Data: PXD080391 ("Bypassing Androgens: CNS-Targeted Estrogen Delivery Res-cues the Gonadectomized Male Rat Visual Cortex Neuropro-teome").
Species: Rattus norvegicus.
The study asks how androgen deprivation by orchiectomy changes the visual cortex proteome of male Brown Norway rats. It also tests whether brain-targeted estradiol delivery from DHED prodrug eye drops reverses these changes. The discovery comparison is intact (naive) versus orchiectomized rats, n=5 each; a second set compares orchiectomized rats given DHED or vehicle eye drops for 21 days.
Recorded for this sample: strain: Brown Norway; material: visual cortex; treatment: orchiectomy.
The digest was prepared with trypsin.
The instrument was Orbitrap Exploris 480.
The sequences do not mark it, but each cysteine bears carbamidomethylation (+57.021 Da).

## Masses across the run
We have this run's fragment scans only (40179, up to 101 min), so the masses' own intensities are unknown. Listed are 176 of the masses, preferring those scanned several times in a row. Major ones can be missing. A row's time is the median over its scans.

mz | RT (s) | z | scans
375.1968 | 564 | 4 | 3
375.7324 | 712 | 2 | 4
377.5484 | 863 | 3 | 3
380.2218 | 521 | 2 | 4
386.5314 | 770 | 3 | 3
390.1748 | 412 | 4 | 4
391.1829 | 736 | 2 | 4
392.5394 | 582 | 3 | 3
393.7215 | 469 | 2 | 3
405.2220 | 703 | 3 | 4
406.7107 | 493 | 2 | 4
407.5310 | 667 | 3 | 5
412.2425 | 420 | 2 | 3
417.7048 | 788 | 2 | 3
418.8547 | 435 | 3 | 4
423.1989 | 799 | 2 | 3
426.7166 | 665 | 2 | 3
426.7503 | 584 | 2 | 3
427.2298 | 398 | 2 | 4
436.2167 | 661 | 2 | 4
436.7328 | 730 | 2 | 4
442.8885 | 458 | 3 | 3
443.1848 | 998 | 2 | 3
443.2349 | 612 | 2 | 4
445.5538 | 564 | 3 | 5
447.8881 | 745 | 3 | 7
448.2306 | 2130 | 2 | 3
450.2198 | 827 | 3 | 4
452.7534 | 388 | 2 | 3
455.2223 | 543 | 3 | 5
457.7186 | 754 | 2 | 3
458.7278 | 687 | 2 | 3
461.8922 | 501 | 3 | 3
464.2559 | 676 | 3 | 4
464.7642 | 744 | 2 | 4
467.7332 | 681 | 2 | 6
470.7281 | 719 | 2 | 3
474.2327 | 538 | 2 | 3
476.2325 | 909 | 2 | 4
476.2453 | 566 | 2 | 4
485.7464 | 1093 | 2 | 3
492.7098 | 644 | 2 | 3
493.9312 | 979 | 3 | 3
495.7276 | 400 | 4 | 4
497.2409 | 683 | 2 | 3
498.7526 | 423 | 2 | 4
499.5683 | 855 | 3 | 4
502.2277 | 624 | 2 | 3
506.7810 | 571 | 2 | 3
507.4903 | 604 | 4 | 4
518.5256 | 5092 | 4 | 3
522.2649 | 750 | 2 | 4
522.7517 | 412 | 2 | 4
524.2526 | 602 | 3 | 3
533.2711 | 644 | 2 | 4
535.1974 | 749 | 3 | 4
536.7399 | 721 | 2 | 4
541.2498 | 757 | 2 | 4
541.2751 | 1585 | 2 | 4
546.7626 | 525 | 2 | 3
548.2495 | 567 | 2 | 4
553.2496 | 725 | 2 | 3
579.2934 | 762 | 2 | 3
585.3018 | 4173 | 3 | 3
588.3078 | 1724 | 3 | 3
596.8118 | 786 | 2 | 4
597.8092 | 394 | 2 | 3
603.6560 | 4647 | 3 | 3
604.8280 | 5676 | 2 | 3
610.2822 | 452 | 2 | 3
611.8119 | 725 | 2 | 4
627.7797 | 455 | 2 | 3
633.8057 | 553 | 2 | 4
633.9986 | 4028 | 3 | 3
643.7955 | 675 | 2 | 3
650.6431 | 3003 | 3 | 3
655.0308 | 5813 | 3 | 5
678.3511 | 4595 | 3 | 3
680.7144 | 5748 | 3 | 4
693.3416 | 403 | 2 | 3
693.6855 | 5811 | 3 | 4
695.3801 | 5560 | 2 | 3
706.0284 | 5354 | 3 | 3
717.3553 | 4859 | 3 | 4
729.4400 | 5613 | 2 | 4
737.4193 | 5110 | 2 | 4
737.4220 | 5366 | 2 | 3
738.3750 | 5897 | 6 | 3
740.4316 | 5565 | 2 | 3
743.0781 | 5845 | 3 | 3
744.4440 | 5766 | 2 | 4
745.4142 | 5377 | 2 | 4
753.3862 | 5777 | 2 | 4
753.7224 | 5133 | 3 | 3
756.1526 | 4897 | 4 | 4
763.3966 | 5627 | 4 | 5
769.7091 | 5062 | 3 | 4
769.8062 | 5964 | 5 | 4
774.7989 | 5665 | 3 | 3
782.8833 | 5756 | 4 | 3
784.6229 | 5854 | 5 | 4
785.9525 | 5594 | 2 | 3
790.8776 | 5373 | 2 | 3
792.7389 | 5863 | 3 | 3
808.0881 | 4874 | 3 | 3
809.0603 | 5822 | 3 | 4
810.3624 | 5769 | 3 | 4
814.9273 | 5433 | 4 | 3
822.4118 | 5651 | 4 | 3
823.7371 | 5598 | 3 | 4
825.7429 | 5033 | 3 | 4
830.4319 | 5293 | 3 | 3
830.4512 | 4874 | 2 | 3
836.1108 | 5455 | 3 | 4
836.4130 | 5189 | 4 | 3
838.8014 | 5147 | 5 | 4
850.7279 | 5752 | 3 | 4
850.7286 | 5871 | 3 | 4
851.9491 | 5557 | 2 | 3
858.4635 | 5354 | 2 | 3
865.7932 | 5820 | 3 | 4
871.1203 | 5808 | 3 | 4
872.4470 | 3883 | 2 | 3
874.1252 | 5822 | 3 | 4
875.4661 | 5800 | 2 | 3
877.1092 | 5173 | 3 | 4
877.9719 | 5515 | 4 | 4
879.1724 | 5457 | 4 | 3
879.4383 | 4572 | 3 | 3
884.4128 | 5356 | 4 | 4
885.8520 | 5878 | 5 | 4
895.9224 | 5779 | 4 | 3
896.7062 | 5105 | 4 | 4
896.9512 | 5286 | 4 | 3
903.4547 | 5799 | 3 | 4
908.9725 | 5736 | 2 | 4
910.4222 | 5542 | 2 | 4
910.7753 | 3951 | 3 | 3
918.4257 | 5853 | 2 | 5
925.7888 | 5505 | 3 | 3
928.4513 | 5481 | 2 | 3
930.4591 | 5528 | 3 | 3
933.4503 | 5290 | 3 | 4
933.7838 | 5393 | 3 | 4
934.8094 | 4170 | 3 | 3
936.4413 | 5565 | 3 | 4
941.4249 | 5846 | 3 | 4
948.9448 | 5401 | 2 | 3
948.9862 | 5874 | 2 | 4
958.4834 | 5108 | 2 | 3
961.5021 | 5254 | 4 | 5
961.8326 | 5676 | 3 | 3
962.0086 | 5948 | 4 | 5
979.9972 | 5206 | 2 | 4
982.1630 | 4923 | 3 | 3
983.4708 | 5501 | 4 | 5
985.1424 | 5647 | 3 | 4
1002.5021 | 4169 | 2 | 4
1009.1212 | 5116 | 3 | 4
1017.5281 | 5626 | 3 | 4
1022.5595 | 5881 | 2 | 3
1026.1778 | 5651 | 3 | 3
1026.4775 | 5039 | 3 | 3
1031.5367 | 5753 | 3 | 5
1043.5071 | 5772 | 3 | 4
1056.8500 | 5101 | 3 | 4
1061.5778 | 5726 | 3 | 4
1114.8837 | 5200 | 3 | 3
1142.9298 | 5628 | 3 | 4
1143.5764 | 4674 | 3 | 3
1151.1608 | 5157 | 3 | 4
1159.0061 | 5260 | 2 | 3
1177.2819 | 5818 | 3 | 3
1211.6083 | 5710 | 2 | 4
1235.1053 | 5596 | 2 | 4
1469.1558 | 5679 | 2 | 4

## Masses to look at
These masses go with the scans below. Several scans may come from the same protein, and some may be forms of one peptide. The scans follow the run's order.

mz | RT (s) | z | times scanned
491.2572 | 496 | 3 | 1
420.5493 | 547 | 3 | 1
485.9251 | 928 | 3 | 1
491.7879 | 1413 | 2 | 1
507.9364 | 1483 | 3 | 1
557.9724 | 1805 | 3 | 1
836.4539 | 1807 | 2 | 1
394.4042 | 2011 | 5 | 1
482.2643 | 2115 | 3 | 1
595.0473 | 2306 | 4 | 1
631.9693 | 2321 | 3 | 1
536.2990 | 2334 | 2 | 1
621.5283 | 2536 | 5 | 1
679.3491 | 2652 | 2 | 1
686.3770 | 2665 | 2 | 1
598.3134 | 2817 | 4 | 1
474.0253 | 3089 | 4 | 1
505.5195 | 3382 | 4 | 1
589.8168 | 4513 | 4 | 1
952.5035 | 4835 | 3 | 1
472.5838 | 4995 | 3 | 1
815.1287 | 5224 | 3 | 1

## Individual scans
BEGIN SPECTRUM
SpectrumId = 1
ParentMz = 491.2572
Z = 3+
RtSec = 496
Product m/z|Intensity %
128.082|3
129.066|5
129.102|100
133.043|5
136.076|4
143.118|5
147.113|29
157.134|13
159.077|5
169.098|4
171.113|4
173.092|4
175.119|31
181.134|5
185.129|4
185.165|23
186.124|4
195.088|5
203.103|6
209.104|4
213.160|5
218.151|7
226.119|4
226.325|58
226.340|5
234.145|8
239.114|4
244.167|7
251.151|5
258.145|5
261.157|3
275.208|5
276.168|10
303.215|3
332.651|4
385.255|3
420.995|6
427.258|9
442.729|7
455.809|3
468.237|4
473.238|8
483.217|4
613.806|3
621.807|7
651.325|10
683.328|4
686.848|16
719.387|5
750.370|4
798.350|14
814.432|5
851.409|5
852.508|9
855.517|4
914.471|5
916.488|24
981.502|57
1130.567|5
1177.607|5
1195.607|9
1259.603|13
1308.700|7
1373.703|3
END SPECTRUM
Ranking:
#1 VLEGHAEKDAM[+15.9949]KK (0.90)
Source protein: Lupus La protein homolog (Ssb, P38656)
Peak labels:
mz,ion
129.102,y(1)-H2O+
147.113,y(1)+
185.165,a(2)+
213.160,b(2)+
275.208,y(2)+
686.848,y(12)++
1130.567,y(10)+
1195.607,y(11)-CH4SO+
1259.603,y(11)+

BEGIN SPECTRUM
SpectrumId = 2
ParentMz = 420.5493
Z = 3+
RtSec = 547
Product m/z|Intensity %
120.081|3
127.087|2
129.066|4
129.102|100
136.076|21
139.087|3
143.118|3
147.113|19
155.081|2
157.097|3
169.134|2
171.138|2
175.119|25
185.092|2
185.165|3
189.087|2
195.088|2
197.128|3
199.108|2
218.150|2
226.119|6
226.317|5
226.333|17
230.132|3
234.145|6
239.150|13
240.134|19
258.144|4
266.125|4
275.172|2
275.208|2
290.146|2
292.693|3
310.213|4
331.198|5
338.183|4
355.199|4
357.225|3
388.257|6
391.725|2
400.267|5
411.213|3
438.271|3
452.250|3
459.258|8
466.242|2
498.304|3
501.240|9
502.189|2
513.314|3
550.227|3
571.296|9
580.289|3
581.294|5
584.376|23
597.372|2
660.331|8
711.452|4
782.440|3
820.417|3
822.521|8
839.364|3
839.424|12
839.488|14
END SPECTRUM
Ranking:
#1 QRESVGGSPQSK (0.90)
Source protein: Dematin actin binding protein (Dmtn, A0A8I6AT61)
Peak labels:
mz,ion
129.102,y(1)-H2O+
147.113,y(1)+
230.132,y(4)++
234.145,y(2)+
459.258,y(4)+
501.240,b(4)+
660.331,y(7)+

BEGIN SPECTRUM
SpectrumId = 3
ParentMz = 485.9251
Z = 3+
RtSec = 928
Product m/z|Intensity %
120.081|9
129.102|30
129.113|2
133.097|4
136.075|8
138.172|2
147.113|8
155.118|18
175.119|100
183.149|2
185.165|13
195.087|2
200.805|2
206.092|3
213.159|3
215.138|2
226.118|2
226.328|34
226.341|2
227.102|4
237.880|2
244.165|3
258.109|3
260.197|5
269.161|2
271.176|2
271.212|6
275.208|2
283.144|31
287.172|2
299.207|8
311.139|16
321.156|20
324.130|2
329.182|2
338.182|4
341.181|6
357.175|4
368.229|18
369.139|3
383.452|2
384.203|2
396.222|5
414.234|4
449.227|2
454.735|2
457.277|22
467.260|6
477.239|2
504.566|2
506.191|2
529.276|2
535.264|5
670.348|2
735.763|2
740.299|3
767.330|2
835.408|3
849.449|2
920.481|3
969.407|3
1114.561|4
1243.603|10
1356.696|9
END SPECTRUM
Against scan 1, the neutral mass is about 16.00 Da lighter. Shared peaks include scan 1's b(2)+, y(1)+ and y(2)+. Shifted by that mass: scan 1's y(10)+ to 1114.561, y(11)+ to 1243.603.
Ranking:
#1 VLEGHAEKDAMKK (0.90)
Source protein: Lupus La protein homolog (Ssb, P38656)
Peak labels:
mz,ion
129.102,y(1)-H2O+
147.113,y(1)+
185.165,a(2)+
213.159,b(2)+
275.208,y(2)+
529.276,y(9)++
670.348,y(12)-NH3++
849.449,y(7)+
920.481,y(8)+
1114.561,y(10)+
1243.603,y(11)+
1356.696,y(12)+

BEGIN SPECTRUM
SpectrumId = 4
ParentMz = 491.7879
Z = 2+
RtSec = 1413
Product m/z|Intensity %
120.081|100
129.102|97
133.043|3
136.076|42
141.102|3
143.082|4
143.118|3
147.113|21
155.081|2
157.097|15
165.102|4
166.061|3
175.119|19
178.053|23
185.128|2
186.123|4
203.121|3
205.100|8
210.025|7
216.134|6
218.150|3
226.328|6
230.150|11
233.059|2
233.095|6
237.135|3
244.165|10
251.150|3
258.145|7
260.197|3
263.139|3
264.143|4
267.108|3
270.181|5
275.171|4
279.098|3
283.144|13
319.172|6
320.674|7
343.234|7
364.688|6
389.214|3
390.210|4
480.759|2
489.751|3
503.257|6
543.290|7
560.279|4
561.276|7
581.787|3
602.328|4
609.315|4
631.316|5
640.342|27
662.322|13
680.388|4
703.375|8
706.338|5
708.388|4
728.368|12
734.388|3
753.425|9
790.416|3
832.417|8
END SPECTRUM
Ranking:
#1 TKLPPGVDR (0.90)
Source protein: Dematin actin binding protein (Dmtn, A0A8I6AT61)
Peak labels:
mz,ion
175.119,y(1)+
230.150,b(2)+
320.674,y(6)++
343.234,b(3)+
389.214,y(3)+
543.290,y(5)+
640.342,y(6)+
753.425,y(7)+
Probable second peptide in the scan: FYDSKETVNNQK [z=3] - y(1)+ 147.113, y(2)+ 275.171, y(4)+ 503.257, y(5)+ 602.328, y(6)+ 703.375, y(7)+ 832.417

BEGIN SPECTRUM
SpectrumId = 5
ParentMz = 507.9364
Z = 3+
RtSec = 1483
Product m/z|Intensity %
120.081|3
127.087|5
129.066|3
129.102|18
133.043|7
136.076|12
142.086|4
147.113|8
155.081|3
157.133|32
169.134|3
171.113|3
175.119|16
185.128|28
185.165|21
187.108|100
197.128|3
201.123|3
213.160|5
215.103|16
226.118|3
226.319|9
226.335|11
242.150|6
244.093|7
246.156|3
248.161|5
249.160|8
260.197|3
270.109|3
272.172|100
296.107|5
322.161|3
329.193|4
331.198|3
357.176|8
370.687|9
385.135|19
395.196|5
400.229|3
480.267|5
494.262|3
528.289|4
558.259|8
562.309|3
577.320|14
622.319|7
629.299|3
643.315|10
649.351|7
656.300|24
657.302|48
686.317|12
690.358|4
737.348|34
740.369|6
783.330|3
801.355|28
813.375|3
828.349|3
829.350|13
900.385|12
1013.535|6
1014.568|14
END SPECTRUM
Ranking:
#1 SKANLMEVSADKTK (0.90)
Source protein: Lupus La protein homolog (Ssb, P38656)
Peak labels:
mz,ion
129.102,y(1)-H2O+
147.113,y(1)+
248.161,y(2)+
562.309,y(5)+
629.299,b(12)-NH3++
649.351,y(6)+

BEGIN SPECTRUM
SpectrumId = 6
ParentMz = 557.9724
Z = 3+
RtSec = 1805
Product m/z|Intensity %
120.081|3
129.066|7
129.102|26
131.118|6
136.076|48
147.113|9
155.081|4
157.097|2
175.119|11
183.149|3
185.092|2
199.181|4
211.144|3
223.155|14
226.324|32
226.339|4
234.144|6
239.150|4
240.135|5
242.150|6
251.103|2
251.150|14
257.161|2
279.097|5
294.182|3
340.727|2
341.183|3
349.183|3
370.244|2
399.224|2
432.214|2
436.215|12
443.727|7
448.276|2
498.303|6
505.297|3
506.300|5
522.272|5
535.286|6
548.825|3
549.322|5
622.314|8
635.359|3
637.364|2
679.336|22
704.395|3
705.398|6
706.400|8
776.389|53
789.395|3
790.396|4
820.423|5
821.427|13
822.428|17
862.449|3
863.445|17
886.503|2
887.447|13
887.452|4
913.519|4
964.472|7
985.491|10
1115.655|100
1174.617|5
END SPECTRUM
Ranking:
#1 LQKQPLTSPGSVSSSR (0.99)
Source protein: Dematin actin binding protein (Dmtn, A0A8I6AT61)
Peak labels:
mz,ion
175.119,y(1)+
242.150,b(2)+
341.183,int. PGSV
349.183,y(3)+
370.244,b(3)+
399.224,int. PLTS
432.214,y(9)++
436.215,y(4)+
498.303,b(4)+
535.286,y(5)+
622.314,y(6)+
679.336,y(7)+
776.389,y(8)+
964.472,y(10)+

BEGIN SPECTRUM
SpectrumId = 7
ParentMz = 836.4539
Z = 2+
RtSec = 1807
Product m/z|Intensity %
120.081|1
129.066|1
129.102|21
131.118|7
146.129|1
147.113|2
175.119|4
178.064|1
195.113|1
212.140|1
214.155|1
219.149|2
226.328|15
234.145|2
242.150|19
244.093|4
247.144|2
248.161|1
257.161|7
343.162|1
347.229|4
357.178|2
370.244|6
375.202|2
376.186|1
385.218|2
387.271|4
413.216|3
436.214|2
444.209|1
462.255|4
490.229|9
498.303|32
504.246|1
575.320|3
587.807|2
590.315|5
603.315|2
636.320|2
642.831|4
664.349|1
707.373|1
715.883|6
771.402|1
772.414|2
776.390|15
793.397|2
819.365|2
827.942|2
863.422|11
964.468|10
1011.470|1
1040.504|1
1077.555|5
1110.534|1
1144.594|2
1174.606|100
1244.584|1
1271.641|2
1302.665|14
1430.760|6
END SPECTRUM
The same neutral mass as scan 6, at another charge and at about the same time. The peaks in common include scan 6's b(2)+, b(3)+, b(4)+, y(1)+, y(4)+, y(8)+ and y(10)+.
Ranking:
#1 LQKQPLTSPGSVSSSR (0.99)
Source protein: Dematin actin binding protein (Dmtn, A0A8I6AT61)
Peak labels:
mz,ion
175.119,y(1)+
214.155,a(2)+
242.150,b(2)+
257.161,int. QK
343.162,int. TSPG
370.244,b(3)+
385.218,int. QKQ
436.214,y(4)+
498.303,b(4)+
587.807,y(12)++
642.831,y(13)-H2O++
707.373,y(14)-NH3++
715.883,y(14)++
771.402,y(15)-NH3++
776.390,y(8)+
827.942,precursor-NH3++
863.422,y(9)+
964.468,y(10)+
1077.555,y(11)+
1174.606,y(12)+
1302.665,y(13)+
1430.760,y(14)+

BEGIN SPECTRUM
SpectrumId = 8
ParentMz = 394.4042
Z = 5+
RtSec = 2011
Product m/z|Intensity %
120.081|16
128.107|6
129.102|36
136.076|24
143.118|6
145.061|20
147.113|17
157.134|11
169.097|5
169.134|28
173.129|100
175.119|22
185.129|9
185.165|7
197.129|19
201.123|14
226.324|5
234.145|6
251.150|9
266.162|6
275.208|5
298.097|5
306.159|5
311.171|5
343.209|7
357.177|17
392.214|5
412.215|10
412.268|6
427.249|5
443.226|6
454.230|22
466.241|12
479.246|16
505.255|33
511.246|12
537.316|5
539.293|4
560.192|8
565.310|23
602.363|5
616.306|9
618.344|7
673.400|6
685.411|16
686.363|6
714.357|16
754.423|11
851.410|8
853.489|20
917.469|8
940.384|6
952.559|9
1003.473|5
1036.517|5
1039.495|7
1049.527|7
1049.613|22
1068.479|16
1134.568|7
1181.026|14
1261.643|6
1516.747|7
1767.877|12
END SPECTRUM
Ranking:
#1 SLPDRTPFHTSLHSGTSK (0.90)
Source protein: Dematin actin binding protein (Dmtn, A0A8I6AT61)
Peak labels:
mz,ion
120.081,F immonium
129.102,y(1)-H2O+
147.113,y(1)+
173.129,a(2)+
201.123,b(2)+
234.145,y(2)+
392.214,y(4)+
479.246,y(5)+
616.306,y(6)+
714.357,int. PDRTPF
917.469,y(9)+
1036.517,y(10)-H2O+
1134.568,b(10)-H2O+
1767.877,y(16)+
Probable second peptide in the scan: LAGDPAPVVNDIHKK [z=4] - b(2)+ 185.129, y(2)+ 275.208, b(4)+ 357.177, y(3)+ 412.268, b(5)+ 454.230, y(6)+ 754.423, y(7)+ 853.489, y(8)+ 952.559, b(11)+ 1049.527, y(9)+ 1049.613

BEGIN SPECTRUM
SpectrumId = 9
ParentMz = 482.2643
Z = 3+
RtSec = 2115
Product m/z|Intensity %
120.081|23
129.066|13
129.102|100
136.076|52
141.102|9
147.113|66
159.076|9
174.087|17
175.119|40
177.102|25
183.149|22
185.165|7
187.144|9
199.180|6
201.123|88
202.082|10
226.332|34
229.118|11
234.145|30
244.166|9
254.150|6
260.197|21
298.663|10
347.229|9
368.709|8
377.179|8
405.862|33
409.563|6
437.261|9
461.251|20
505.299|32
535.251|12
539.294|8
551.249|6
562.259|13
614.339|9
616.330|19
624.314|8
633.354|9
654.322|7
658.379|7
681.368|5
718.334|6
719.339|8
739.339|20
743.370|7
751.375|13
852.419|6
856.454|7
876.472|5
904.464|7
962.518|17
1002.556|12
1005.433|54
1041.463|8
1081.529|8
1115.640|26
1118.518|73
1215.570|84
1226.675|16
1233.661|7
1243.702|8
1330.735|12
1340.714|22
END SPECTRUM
Ranking:
#1 NSQLERENTLLK (0.99)
Source protein: TSC22 domain family protein 3 (Tsc22d3, Q9EQZ1)
Peak labels:
mz,ion
129.102,y(1)-H2O+
147.113,y(1)+
174.087,a(2)+
187.144,y(3)++
202.082,b(2)+
260.197,y(2)+
437.261,y(7)++
1002.556,y(8)+
1115.640,y(9)+
1226.675,y(10)-NH3+
1243.702,y(10)+
1330.735,y(11)+
Probable second peptide in the scan: GFKGAYDAQGTLSK [z=3] - y(2)+ 234.145, y(3)+ 347.229, b(5)+ 461.251, y(5)+ 505.299, b(6)+ 624.314, y(6)+ 633.354, b(7)+ 739.339

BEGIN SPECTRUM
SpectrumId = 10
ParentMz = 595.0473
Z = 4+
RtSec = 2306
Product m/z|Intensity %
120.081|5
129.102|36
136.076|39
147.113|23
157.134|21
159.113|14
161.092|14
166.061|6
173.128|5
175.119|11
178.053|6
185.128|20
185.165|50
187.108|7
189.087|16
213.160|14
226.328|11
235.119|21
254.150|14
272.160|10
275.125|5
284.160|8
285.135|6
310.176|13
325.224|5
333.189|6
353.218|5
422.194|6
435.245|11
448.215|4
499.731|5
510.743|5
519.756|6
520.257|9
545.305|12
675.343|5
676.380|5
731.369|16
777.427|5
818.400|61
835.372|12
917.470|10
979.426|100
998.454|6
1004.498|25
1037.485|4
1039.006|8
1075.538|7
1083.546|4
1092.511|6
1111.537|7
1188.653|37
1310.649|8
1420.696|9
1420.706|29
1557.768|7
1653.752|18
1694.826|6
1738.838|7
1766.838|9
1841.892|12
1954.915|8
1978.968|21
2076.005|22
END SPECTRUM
Ranking:
#1 TSLPHFHHPETTRPDSNIYK (0.99)
Source protein: Dematin actin binding protein (Dmtn, A0A8I6AT61)
Peak labels:
mz,ion
120.081,F immonium
129.102,y(1)-H2O+
136.076,Y immonium
147.113,y(1)+
161.092,a(2)+
189.087,b(2)+
284.160,b(3)-H2O+
310.176,y(2)+
422.194,int. HFH
519.756,y(17)++++
818.400,y(7)-H2O+
1420.706,y(12)+
1557.768,y(13)+
1694.826,y(14)+
1841.892,y(15)+
1954.915,b(17)+
1978.968,y(16)+
2076.005,y(17)+
Probable second peptide in the scan: LASVSADAEVAR [z=2] - y(1)+ 175.119, b(2)+ 185.128, b(3)+ 272.160, y(5)+ 545.305, y(7)+ 731.369, y(9)+ 917.470, y(10)+ 1004.498, y(11)+ 1075.538

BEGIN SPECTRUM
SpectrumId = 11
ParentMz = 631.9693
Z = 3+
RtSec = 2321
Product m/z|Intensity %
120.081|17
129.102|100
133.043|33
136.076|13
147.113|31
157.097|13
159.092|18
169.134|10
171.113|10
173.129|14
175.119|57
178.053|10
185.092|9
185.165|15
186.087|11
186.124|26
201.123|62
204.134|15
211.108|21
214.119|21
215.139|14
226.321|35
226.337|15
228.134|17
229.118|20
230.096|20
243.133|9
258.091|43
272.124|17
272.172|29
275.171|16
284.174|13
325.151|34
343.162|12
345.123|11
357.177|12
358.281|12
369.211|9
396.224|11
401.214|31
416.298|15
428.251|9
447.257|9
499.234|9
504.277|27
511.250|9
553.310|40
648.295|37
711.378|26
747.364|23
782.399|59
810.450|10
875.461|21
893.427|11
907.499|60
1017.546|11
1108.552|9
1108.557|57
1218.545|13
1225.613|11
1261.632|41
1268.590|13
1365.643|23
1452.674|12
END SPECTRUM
Ranking:
#1 EVNVSPCPTQPCQLHK (0.99)
Source protein: NPC intracellular cholesterol transporter 2 (Npc2, F7FJQ3)
Peak labels:
mz,ion
129.102,y(1)-H2O+
133.043,C(cam) immonium
147.113,y(1)+
201.123,a(2)+
211.108,b(2)-H2O+
229.118,b(2)+
284.174,y(2)+
325.151,b(3)-H2O+
343.162,b(3)+
345.123,int. SPC
499.234,int. PCQL
511.250,b(5)-H2O+
782.399,y(6)+
893.427,y(7)-NH3+
1108.557,y(9)+
1268.590,y(10)+
1365.643,y(11)+
1452.674,y(12)+

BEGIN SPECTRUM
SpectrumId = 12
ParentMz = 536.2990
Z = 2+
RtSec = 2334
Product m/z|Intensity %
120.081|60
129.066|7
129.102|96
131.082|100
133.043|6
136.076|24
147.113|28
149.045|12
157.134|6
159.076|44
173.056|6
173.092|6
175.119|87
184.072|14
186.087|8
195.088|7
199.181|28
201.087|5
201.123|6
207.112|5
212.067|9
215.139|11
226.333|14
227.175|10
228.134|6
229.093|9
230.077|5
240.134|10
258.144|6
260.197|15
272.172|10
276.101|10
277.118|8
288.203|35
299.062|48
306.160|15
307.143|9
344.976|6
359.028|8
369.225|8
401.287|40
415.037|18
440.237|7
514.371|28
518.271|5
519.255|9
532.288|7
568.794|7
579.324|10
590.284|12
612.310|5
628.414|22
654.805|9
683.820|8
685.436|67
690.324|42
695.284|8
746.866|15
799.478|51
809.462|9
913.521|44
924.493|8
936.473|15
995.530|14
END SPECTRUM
Ranking:
#1 SANNGNLLLR (0.99)
Source protein: Lupus La protein homolog (Ssb, P38656)
Peak labels:
mz,ion
131.082,a(2)+
159.076,b(2)+
175.119,y(1)+
186.087,int. AN
199.181,int. LL-CO
227.175,int. LL
228.134,int. NL
229.093,int. NN
288.203,y(2)+
401.287,y(3)+
514.371,y(4)+
628.414,y(5)+
685.436,y(6)+
799.478,y(7)+
913.521,y(8)+

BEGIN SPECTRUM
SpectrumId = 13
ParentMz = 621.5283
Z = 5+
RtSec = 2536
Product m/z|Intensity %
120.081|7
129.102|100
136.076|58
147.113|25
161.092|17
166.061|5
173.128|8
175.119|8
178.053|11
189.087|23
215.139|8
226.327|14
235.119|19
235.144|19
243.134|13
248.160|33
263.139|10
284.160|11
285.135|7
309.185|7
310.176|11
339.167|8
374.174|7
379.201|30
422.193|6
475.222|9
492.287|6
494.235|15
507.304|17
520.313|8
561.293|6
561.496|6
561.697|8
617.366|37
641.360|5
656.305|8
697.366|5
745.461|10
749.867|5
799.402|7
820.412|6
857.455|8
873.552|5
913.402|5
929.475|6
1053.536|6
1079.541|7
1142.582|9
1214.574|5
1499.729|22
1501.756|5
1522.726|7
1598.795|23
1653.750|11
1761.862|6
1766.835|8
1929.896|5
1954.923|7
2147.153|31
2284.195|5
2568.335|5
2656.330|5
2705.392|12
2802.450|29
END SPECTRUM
Relative to scan 10, this peptide measures about 726.45 Da heavier. The peaks in common include scan 10's b(2)+, b(17)+, y(1)+ and y(2)+. Moved by the same mass: scan 10's y(12)+ to 2147.153 (y(18)+ here), y(13)+ to 2284.195 (y(19)+ here), y(15)+ to 2568.335 (y(21)+ here), y(16)+ to 2705.392 (y(22)+ here), y(17)+ to 2802.450 (y(23)+ here).
Ranking:
#1 TSLPHFHHPETTRPDSNIYKKPPIYK (0.99)
Source protein: Dematin actin binding protein (Dmtn, A0A8I6AT61)
Peak labels:
mz,ion
120.081,F immonium
129.102,y(1)-H2O+
136.076,Y immonium
147.113,y(1)+
161.092,a(2)+
189.087,b(2)+
284.160,b(3)-H2O+
309.185,y(5)++
310.176,y(2)+
422.193,int. HFH
520.313,y(4)+
561.293,y(23)^5
561.496,y(23)^5 13C
561.697,y(23)^5 13C2
617.366,y(5)+
656.305,int. PHFHH
745.461,y(6)+
820.412,b(7)+
873.552,y(7)+
1954.923,b(17)+
2147.153,y(18)+
2284.195,y(19)+
2568.335,y(21)+
2705.392,y(22)+
2802.450,y(23)+

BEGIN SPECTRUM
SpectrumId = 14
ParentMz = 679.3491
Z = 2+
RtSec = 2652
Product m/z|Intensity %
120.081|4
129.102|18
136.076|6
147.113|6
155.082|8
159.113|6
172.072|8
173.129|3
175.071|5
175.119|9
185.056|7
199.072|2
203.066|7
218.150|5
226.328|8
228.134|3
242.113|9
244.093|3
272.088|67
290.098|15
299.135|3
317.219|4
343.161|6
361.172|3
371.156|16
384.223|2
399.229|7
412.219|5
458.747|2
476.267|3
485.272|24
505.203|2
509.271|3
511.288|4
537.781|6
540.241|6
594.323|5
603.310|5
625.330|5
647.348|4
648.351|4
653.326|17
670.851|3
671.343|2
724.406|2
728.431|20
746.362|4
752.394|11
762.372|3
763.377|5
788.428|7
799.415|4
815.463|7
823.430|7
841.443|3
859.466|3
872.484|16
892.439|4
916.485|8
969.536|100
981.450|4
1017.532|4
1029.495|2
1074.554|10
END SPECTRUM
Ranking:
#1 DSSVPGSPSNIVAK (0.99)
Source protein: Dematin actin binding protein (Dmtn, A0A8I6AT61)
Peak labels:
mz,ion
129.102,y(1)-H2O+
147.113,y(1)+
155.082,int. PG
175.071,a(2)+
185.056,b(2)-H2O+
203.066,b(2)+
218.150,y(2)+
228.134,int. NI
242.113,int. PGS
272.088,b(3)-H2O+
290.098,b(3)+
299.135,int. PSN
317.219,y(3)+
371.156,b(4)-H2O+
399.229,y(8)-H2O++
412.219,int. PSNI
476.267,y(10)-H2O++
485.272,y(10)++
511.288,int. PSNIV
540.241,int. PGSPSN
728.431,y(7)+
815.463,y(8)+
872.484,y(9)+
969.536,y(10)+

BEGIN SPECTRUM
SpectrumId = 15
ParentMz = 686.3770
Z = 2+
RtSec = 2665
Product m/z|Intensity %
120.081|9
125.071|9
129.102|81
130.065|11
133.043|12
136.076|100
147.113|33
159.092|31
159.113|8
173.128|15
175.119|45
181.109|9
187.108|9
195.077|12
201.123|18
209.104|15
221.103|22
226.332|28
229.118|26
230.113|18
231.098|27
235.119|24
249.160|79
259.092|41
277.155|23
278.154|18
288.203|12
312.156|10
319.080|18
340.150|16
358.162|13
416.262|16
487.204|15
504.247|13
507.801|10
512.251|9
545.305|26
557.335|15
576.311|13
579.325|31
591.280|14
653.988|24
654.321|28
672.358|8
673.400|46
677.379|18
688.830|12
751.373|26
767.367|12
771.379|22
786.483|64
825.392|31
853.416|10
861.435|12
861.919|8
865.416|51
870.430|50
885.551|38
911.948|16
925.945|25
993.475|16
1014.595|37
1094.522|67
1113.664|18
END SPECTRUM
Ranking:
#1 EEVEVLKEQIR (0.99)
Source protein: TSC22 domain family protein 3 (Tsc22d3, Q9EQZ1) (or a close relative)
Peak labels:
mz,ion
175.119,y(1)+
231.098,a(2)+
259.092,b(2)+
288.203,y(2)+
340.150,b(3)-H2O+
358.162,b(3)+
416.262,y(3)+
487.204,b(4)+
507.801,y(8)++
545.305,y(4)+
557.335,y(9)++
673.400,y(5)+
677.379,precursor-H2O++
786.483,y(6)+
885.551,y(7)+
1014.595,y(8)+
1113.664,y(9)+

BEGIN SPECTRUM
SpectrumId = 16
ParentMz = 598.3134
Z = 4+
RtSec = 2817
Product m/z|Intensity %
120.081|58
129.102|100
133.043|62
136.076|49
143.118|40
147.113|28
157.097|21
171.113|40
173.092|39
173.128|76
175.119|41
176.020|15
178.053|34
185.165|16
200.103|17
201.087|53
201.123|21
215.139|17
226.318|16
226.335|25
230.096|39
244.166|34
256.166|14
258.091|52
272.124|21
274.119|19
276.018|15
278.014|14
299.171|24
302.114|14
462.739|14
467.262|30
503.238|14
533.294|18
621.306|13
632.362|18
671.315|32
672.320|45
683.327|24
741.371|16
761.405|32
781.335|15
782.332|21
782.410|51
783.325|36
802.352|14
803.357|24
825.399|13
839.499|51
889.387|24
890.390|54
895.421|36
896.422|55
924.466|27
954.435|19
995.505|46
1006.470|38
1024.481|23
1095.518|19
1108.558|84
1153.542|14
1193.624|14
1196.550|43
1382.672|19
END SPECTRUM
Compared with scan 11, this peptide measures about 496.34 Da heavier. The peaks in common include scan 11's y(1)+ and y(9)+. Moved by the same mass: that scan's b(3)+ to 839.499 (b(8)+ here).
Ranking:
#1 VGVIKEVNVSPCPTQPCQLHK (0.90)
Source protein: NPC intracellular cholesterol transporter 2 (Npc2, F7FJQ3)
Peak labels:
mz,ion
129.102,a(2)+
133.043,C(cam) immonium
147.113,y(1)+
157.097,b(2)+
256.166,b(3)+
683.327,y(11)++
839.499,b(8)+
924.466,b(17)-H2O++
1108.558,y(9)+

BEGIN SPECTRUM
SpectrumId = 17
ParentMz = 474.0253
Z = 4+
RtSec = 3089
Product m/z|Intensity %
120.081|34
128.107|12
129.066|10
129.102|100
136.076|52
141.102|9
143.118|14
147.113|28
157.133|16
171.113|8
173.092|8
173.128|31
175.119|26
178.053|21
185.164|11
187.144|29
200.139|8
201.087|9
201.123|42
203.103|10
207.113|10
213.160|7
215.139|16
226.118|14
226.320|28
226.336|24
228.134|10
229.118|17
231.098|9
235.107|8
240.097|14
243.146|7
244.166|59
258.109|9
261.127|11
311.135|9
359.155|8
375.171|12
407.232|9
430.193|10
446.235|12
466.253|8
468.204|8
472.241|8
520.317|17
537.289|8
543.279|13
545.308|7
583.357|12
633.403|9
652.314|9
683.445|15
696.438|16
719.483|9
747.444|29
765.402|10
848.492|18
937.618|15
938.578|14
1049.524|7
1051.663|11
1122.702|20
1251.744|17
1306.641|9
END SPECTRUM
Ranking:
#1 LTEQAVEAINKLNPKPK (0.99)
Source protein: Serine/threonine-protein phosphatase CPPED1 (Cpped1, Q66H71)
Peak labels:
mz,ion
129.102,y(1)-H2O+
147.113,y(1)+
187.144,a(2)+
215.139,b(2)+
244.166,y(2)+
359.155,int. TEQ
430.193,int. TEQA
472.241,b(4)+
543.279,b(5)+
583.357,y(5)+
696.438,y(6)+
938.578,y(8)+
1051.663,y(9)+
1122.702,y(10)+
1251.744,y(11)+

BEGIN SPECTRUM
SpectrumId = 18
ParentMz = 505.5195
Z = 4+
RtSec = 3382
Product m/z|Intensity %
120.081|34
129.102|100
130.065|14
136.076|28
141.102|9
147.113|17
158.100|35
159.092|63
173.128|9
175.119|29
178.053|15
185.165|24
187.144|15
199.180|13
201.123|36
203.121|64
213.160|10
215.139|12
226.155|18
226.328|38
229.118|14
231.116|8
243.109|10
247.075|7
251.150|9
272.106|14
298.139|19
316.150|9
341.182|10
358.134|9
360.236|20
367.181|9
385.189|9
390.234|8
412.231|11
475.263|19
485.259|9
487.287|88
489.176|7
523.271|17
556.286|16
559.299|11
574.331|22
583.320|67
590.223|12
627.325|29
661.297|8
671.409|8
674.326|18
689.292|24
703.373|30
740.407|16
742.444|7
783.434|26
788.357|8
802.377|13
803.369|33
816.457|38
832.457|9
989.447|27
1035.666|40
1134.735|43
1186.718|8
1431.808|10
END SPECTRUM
Ranking:
#1 MDNQVLGYKDLAAIPKDK (0.90)
Source protein: Dematin actin binding protein (Dmtn, A0A8I6AT61)
Peak labels:
mz,ion
129.102,y(1)-H2O+
136.076,Y immonium
147.113,y(1)+
247.075,b(2)+
390.234,y(3)+
487.287,y(4)+
489.176,b(4)+
671.409,y(6)+
742.444,y(7)+
1431.808,y(13)+
Probable second peptide in the scan: MVGEKCDVLWEDFHQK [z=4] - b(2)+ 231.116, y(3)+ 412.231, y(4)+ 559.299, y(5)+ 674.326, y(6)+ 803.369, y(7)+ 989.447

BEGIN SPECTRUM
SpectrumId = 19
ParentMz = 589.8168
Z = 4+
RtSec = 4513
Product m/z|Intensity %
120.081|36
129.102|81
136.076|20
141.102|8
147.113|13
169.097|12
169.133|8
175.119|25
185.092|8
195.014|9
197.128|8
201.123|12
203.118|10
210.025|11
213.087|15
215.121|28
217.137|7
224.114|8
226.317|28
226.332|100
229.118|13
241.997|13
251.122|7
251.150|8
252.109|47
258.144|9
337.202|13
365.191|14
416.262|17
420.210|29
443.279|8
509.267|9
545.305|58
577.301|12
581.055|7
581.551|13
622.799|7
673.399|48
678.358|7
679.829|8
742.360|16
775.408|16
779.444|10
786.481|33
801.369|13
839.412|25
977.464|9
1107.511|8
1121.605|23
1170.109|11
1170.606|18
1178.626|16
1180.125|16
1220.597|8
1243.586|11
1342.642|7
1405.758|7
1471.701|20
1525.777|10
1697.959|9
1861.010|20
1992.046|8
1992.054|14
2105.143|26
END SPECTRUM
Against scan 15, the neutral mass is about 984.50 Da heavier. Recurring here: that scan's y(1)+, y(3)+, y(4)+, y(5)+ and y(6)+. Shifted by that mass: that scan's b(2)+ to 1243.586 (b(10)+ here), b(3)+ to 1342.642 (b(11)+ here), b(4)+ to 1471.701 (b(12)+ here).
Ranking:
#1 NHLMYAVREEVEVLKEQIR (0.99)
Source protein: TSC22 domain family protein 3 (Tsc22d3, Q9EQZ1)
Peak labels:
mz,ion
136.076,Y immonium
175.119,y(1)+
224.114,a(2)+
252.109,b(2)+
337.202,y(5)++
365.191,b(3)+
416.262,y(3)+
443.279,y(7)++
545.305,y(4)+
673.399,y(5)+
786.481,y(6)+
1121.605,y(18)++
1178.626,precursor++
1243.586,b(10)+
1342.642,b(11)+
1471.701,b(12)+
1697.959,y(14)+
1861.010,y(15)+
1992.054,y(16)+
2105.143,y(17)+

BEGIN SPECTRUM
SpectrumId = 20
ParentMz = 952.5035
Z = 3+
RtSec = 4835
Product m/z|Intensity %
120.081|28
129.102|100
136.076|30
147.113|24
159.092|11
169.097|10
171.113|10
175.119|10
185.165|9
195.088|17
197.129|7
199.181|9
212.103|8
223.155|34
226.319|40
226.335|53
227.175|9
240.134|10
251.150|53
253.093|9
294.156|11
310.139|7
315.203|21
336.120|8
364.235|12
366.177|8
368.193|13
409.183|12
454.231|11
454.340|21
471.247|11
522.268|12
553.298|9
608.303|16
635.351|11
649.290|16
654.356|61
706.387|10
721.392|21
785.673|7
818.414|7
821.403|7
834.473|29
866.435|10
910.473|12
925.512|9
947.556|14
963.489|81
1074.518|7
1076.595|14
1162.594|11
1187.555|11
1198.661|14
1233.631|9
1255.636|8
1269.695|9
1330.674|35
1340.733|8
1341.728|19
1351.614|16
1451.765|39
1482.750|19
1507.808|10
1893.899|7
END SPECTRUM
Ranking:
#1 HLIEDLIIESSKFPAAQPPDPNQPAK (0.99)
Source protein: Dematin actin binding protein (Dmtn, A0A8I6AT61)
Peak labels:
mz,ion
120.081,F immonium
129.102,y(1)-H2O+
147.113,y(1)+
169.097,int. PA
199.181,int. LI-CO
212.103,int. PN
223.155,a(2)+
227.175,int. LI
240.134,int. PAA
251.150,b(2)+
310.139,int. PPD
315.203,y(3)+
364.235,b(3)+
368.193,int. PAAQ
471.247,int. LIED
608.303,b(5)+
649.290,int. PPDPNQ
654.356,y(6)+
721.392,b(6)+
834.473,b(7)+
866.435,y(8)+
947.556,b(8)+
963.489,y(9)+
1074.518,y(10)-NH3+
1076.595,b(9)+
1162.594,y(11)+
1233.631,y(12)+
1330.674,y(13)+
1507.808,b(13)-H2O+
Probable second peptide in the scan: GHVDILAPTVQELAALEK [z=2] - b(2)+ 195.088, b(3)+ 294.156, b(4)+ 409.183, b(5)+ 522.268, b(6)+ 635.351, b(7)+ 706.387, y(11)+ 1198.661

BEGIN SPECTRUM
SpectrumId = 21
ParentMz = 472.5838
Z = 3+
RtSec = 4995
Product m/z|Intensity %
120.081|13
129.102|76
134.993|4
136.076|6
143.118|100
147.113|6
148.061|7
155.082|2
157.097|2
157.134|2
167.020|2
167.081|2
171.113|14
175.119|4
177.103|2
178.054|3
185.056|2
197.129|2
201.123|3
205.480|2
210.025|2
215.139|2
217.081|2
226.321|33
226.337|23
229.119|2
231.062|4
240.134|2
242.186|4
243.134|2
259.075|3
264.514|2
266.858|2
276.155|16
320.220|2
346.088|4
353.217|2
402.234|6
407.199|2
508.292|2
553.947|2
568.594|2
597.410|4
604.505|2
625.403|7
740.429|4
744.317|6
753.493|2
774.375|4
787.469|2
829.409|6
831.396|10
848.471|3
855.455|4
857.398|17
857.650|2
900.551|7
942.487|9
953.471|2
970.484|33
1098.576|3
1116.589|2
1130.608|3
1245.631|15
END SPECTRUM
Ranking:
#1 GLDDDLRELLKE (0.99)
Source protein: Serine/threonine-protein phosphatase CPPED1 (Cpped1, Q66H71)
Peak labels:
mz,ion
143.118,a(2)+
148.061,y(1)+
171.113,b(2)+
276.155,y(2)+
346.088,int. DDD
508.292,y(8)++
787.469,y(6)+
900.551,y(7)+
1130.608,y(9)+
1245.631,y(10)+

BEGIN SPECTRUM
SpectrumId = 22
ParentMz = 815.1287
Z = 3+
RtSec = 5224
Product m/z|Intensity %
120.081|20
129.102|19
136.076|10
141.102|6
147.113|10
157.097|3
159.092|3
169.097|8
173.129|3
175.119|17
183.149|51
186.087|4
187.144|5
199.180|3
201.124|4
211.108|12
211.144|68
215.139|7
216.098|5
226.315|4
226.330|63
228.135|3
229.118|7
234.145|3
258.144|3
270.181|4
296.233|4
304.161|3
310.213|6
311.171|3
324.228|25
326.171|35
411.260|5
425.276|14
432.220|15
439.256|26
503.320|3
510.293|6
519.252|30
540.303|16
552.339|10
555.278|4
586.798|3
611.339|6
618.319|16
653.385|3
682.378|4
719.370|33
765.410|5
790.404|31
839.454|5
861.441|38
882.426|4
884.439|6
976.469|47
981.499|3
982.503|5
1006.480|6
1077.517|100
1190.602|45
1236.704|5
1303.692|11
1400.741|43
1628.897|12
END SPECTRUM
Ranking:
#1 APVNTAELANLLIQQNHIGSVIK (0.60)
#2 none of these (0.40)
Source protein: BRCA2 and CDKN1A interacting protein (Bccip, D3ZB65), if the peptide is right
Peak labels:
mz,ion
129.102,y(1)-H2O+
141.102,a(2)+
147.113,y(1)+
169.097,b(2)+
215.139,y(4)-NH3++
503.320,y(5)+
981.499,b(10)+
1236.704,y(11)+

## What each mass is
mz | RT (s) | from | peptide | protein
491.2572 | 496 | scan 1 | VLEGHAEKDAM[+15.9949]KK | Ssb
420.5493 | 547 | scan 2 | QRESVGGSPQSK | Dmtn
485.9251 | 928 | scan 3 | VLEGHAEKDAMKK | Ssb
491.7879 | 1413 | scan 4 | TKLPPGVDR | Dmtn
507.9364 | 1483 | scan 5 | SKANLMEVSADKTK | Ssb
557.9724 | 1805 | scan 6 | LQKQPLTSPGSVSSSR | Dmtn
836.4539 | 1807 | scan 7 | LQKQPLTSPGSVSSSR | Dmtn
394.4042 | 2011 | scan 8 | SLPDRTPFHTSLHSGTSK | Dmtn
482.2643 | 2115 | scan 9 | NSQLERENTLLK | Tsc22d3
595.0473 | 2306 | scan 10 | TSLPHFHHPETTRPDSNIYK | Dmtn
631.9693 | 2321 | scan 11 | EVNVSPCPTQPCQLHK | Npc2
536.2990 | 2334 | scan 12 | SANNGNLLLR | Ssb
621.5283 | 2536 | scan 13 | TSLPHFHHPETTRPDSNIYKKPPIYK | Dmtn
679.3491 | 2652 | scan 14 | DSSVPGSPSNIVAK | Dmtn
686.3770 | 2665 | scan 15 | EEVEVLKEQIR | Tsc22d3 (or a close relative)
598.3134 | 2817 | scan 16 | VGVIKEVNVSPCPTQPCQLHK | Npc2
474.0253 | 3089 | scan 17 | LTEQAVEAINKLNPKPK | Cpped1
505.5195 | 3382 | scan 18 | MDNQVLGYKDLAAIPKDK | Dmtn
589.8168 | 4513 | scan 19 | NHLMYAVREEVEVLKEQIR | Tsc22d3
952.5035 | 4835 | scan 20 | HLIEDLIIESSKFPAAQPPDPNQPAK | Dmtn
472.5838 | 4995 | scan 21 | GLDDDLRELLKE | Cpped1
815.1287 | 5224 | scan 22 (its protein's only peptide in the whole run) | APVNTAELANLLIQQNHIGSVIK (uncertain) | Bccip, if the peptide is right (rests on one peptide)

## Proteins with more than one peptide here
- Scans 1, 3, 5 and 12: 3 peptides of Lupus La protein homolog (Ssb, P38656). These scans cover residues 75-88, 287-296 and 304-316 of its 415 residues.
- Scans 2, 4, 6, 7, 8, 10, 13, 14, 18 and 20: 9 peptides of Dematin actin binding protein (Dmtn, A0A8I6AT61). These scans cover residues 4-51, 123-186, 269-286 and 356-364 of its 405 residues.
- Scans 9, 15 and 19: 3 peptides of TSC22 domain family protein 3 (Tsc22d3, Q9EQZ1). These scans cover residues 63-81 and 87-98 of its 134 residues. 1 of the peptides could also come from a close relative.
- Scans 11 and 16: 2 peptides of NPC intracellular cholesterol transporter 2 (Npc2, F7FJQ3). These scans cover residues 63-83 of its 181 residues.
- Scans 17 and 21: 2 peptides of Serine/threonine-protein phosphatase CPPED1 (Cpped1, Q66H71). These scans cover residues 67-83 and 301-312 of its 312 residues.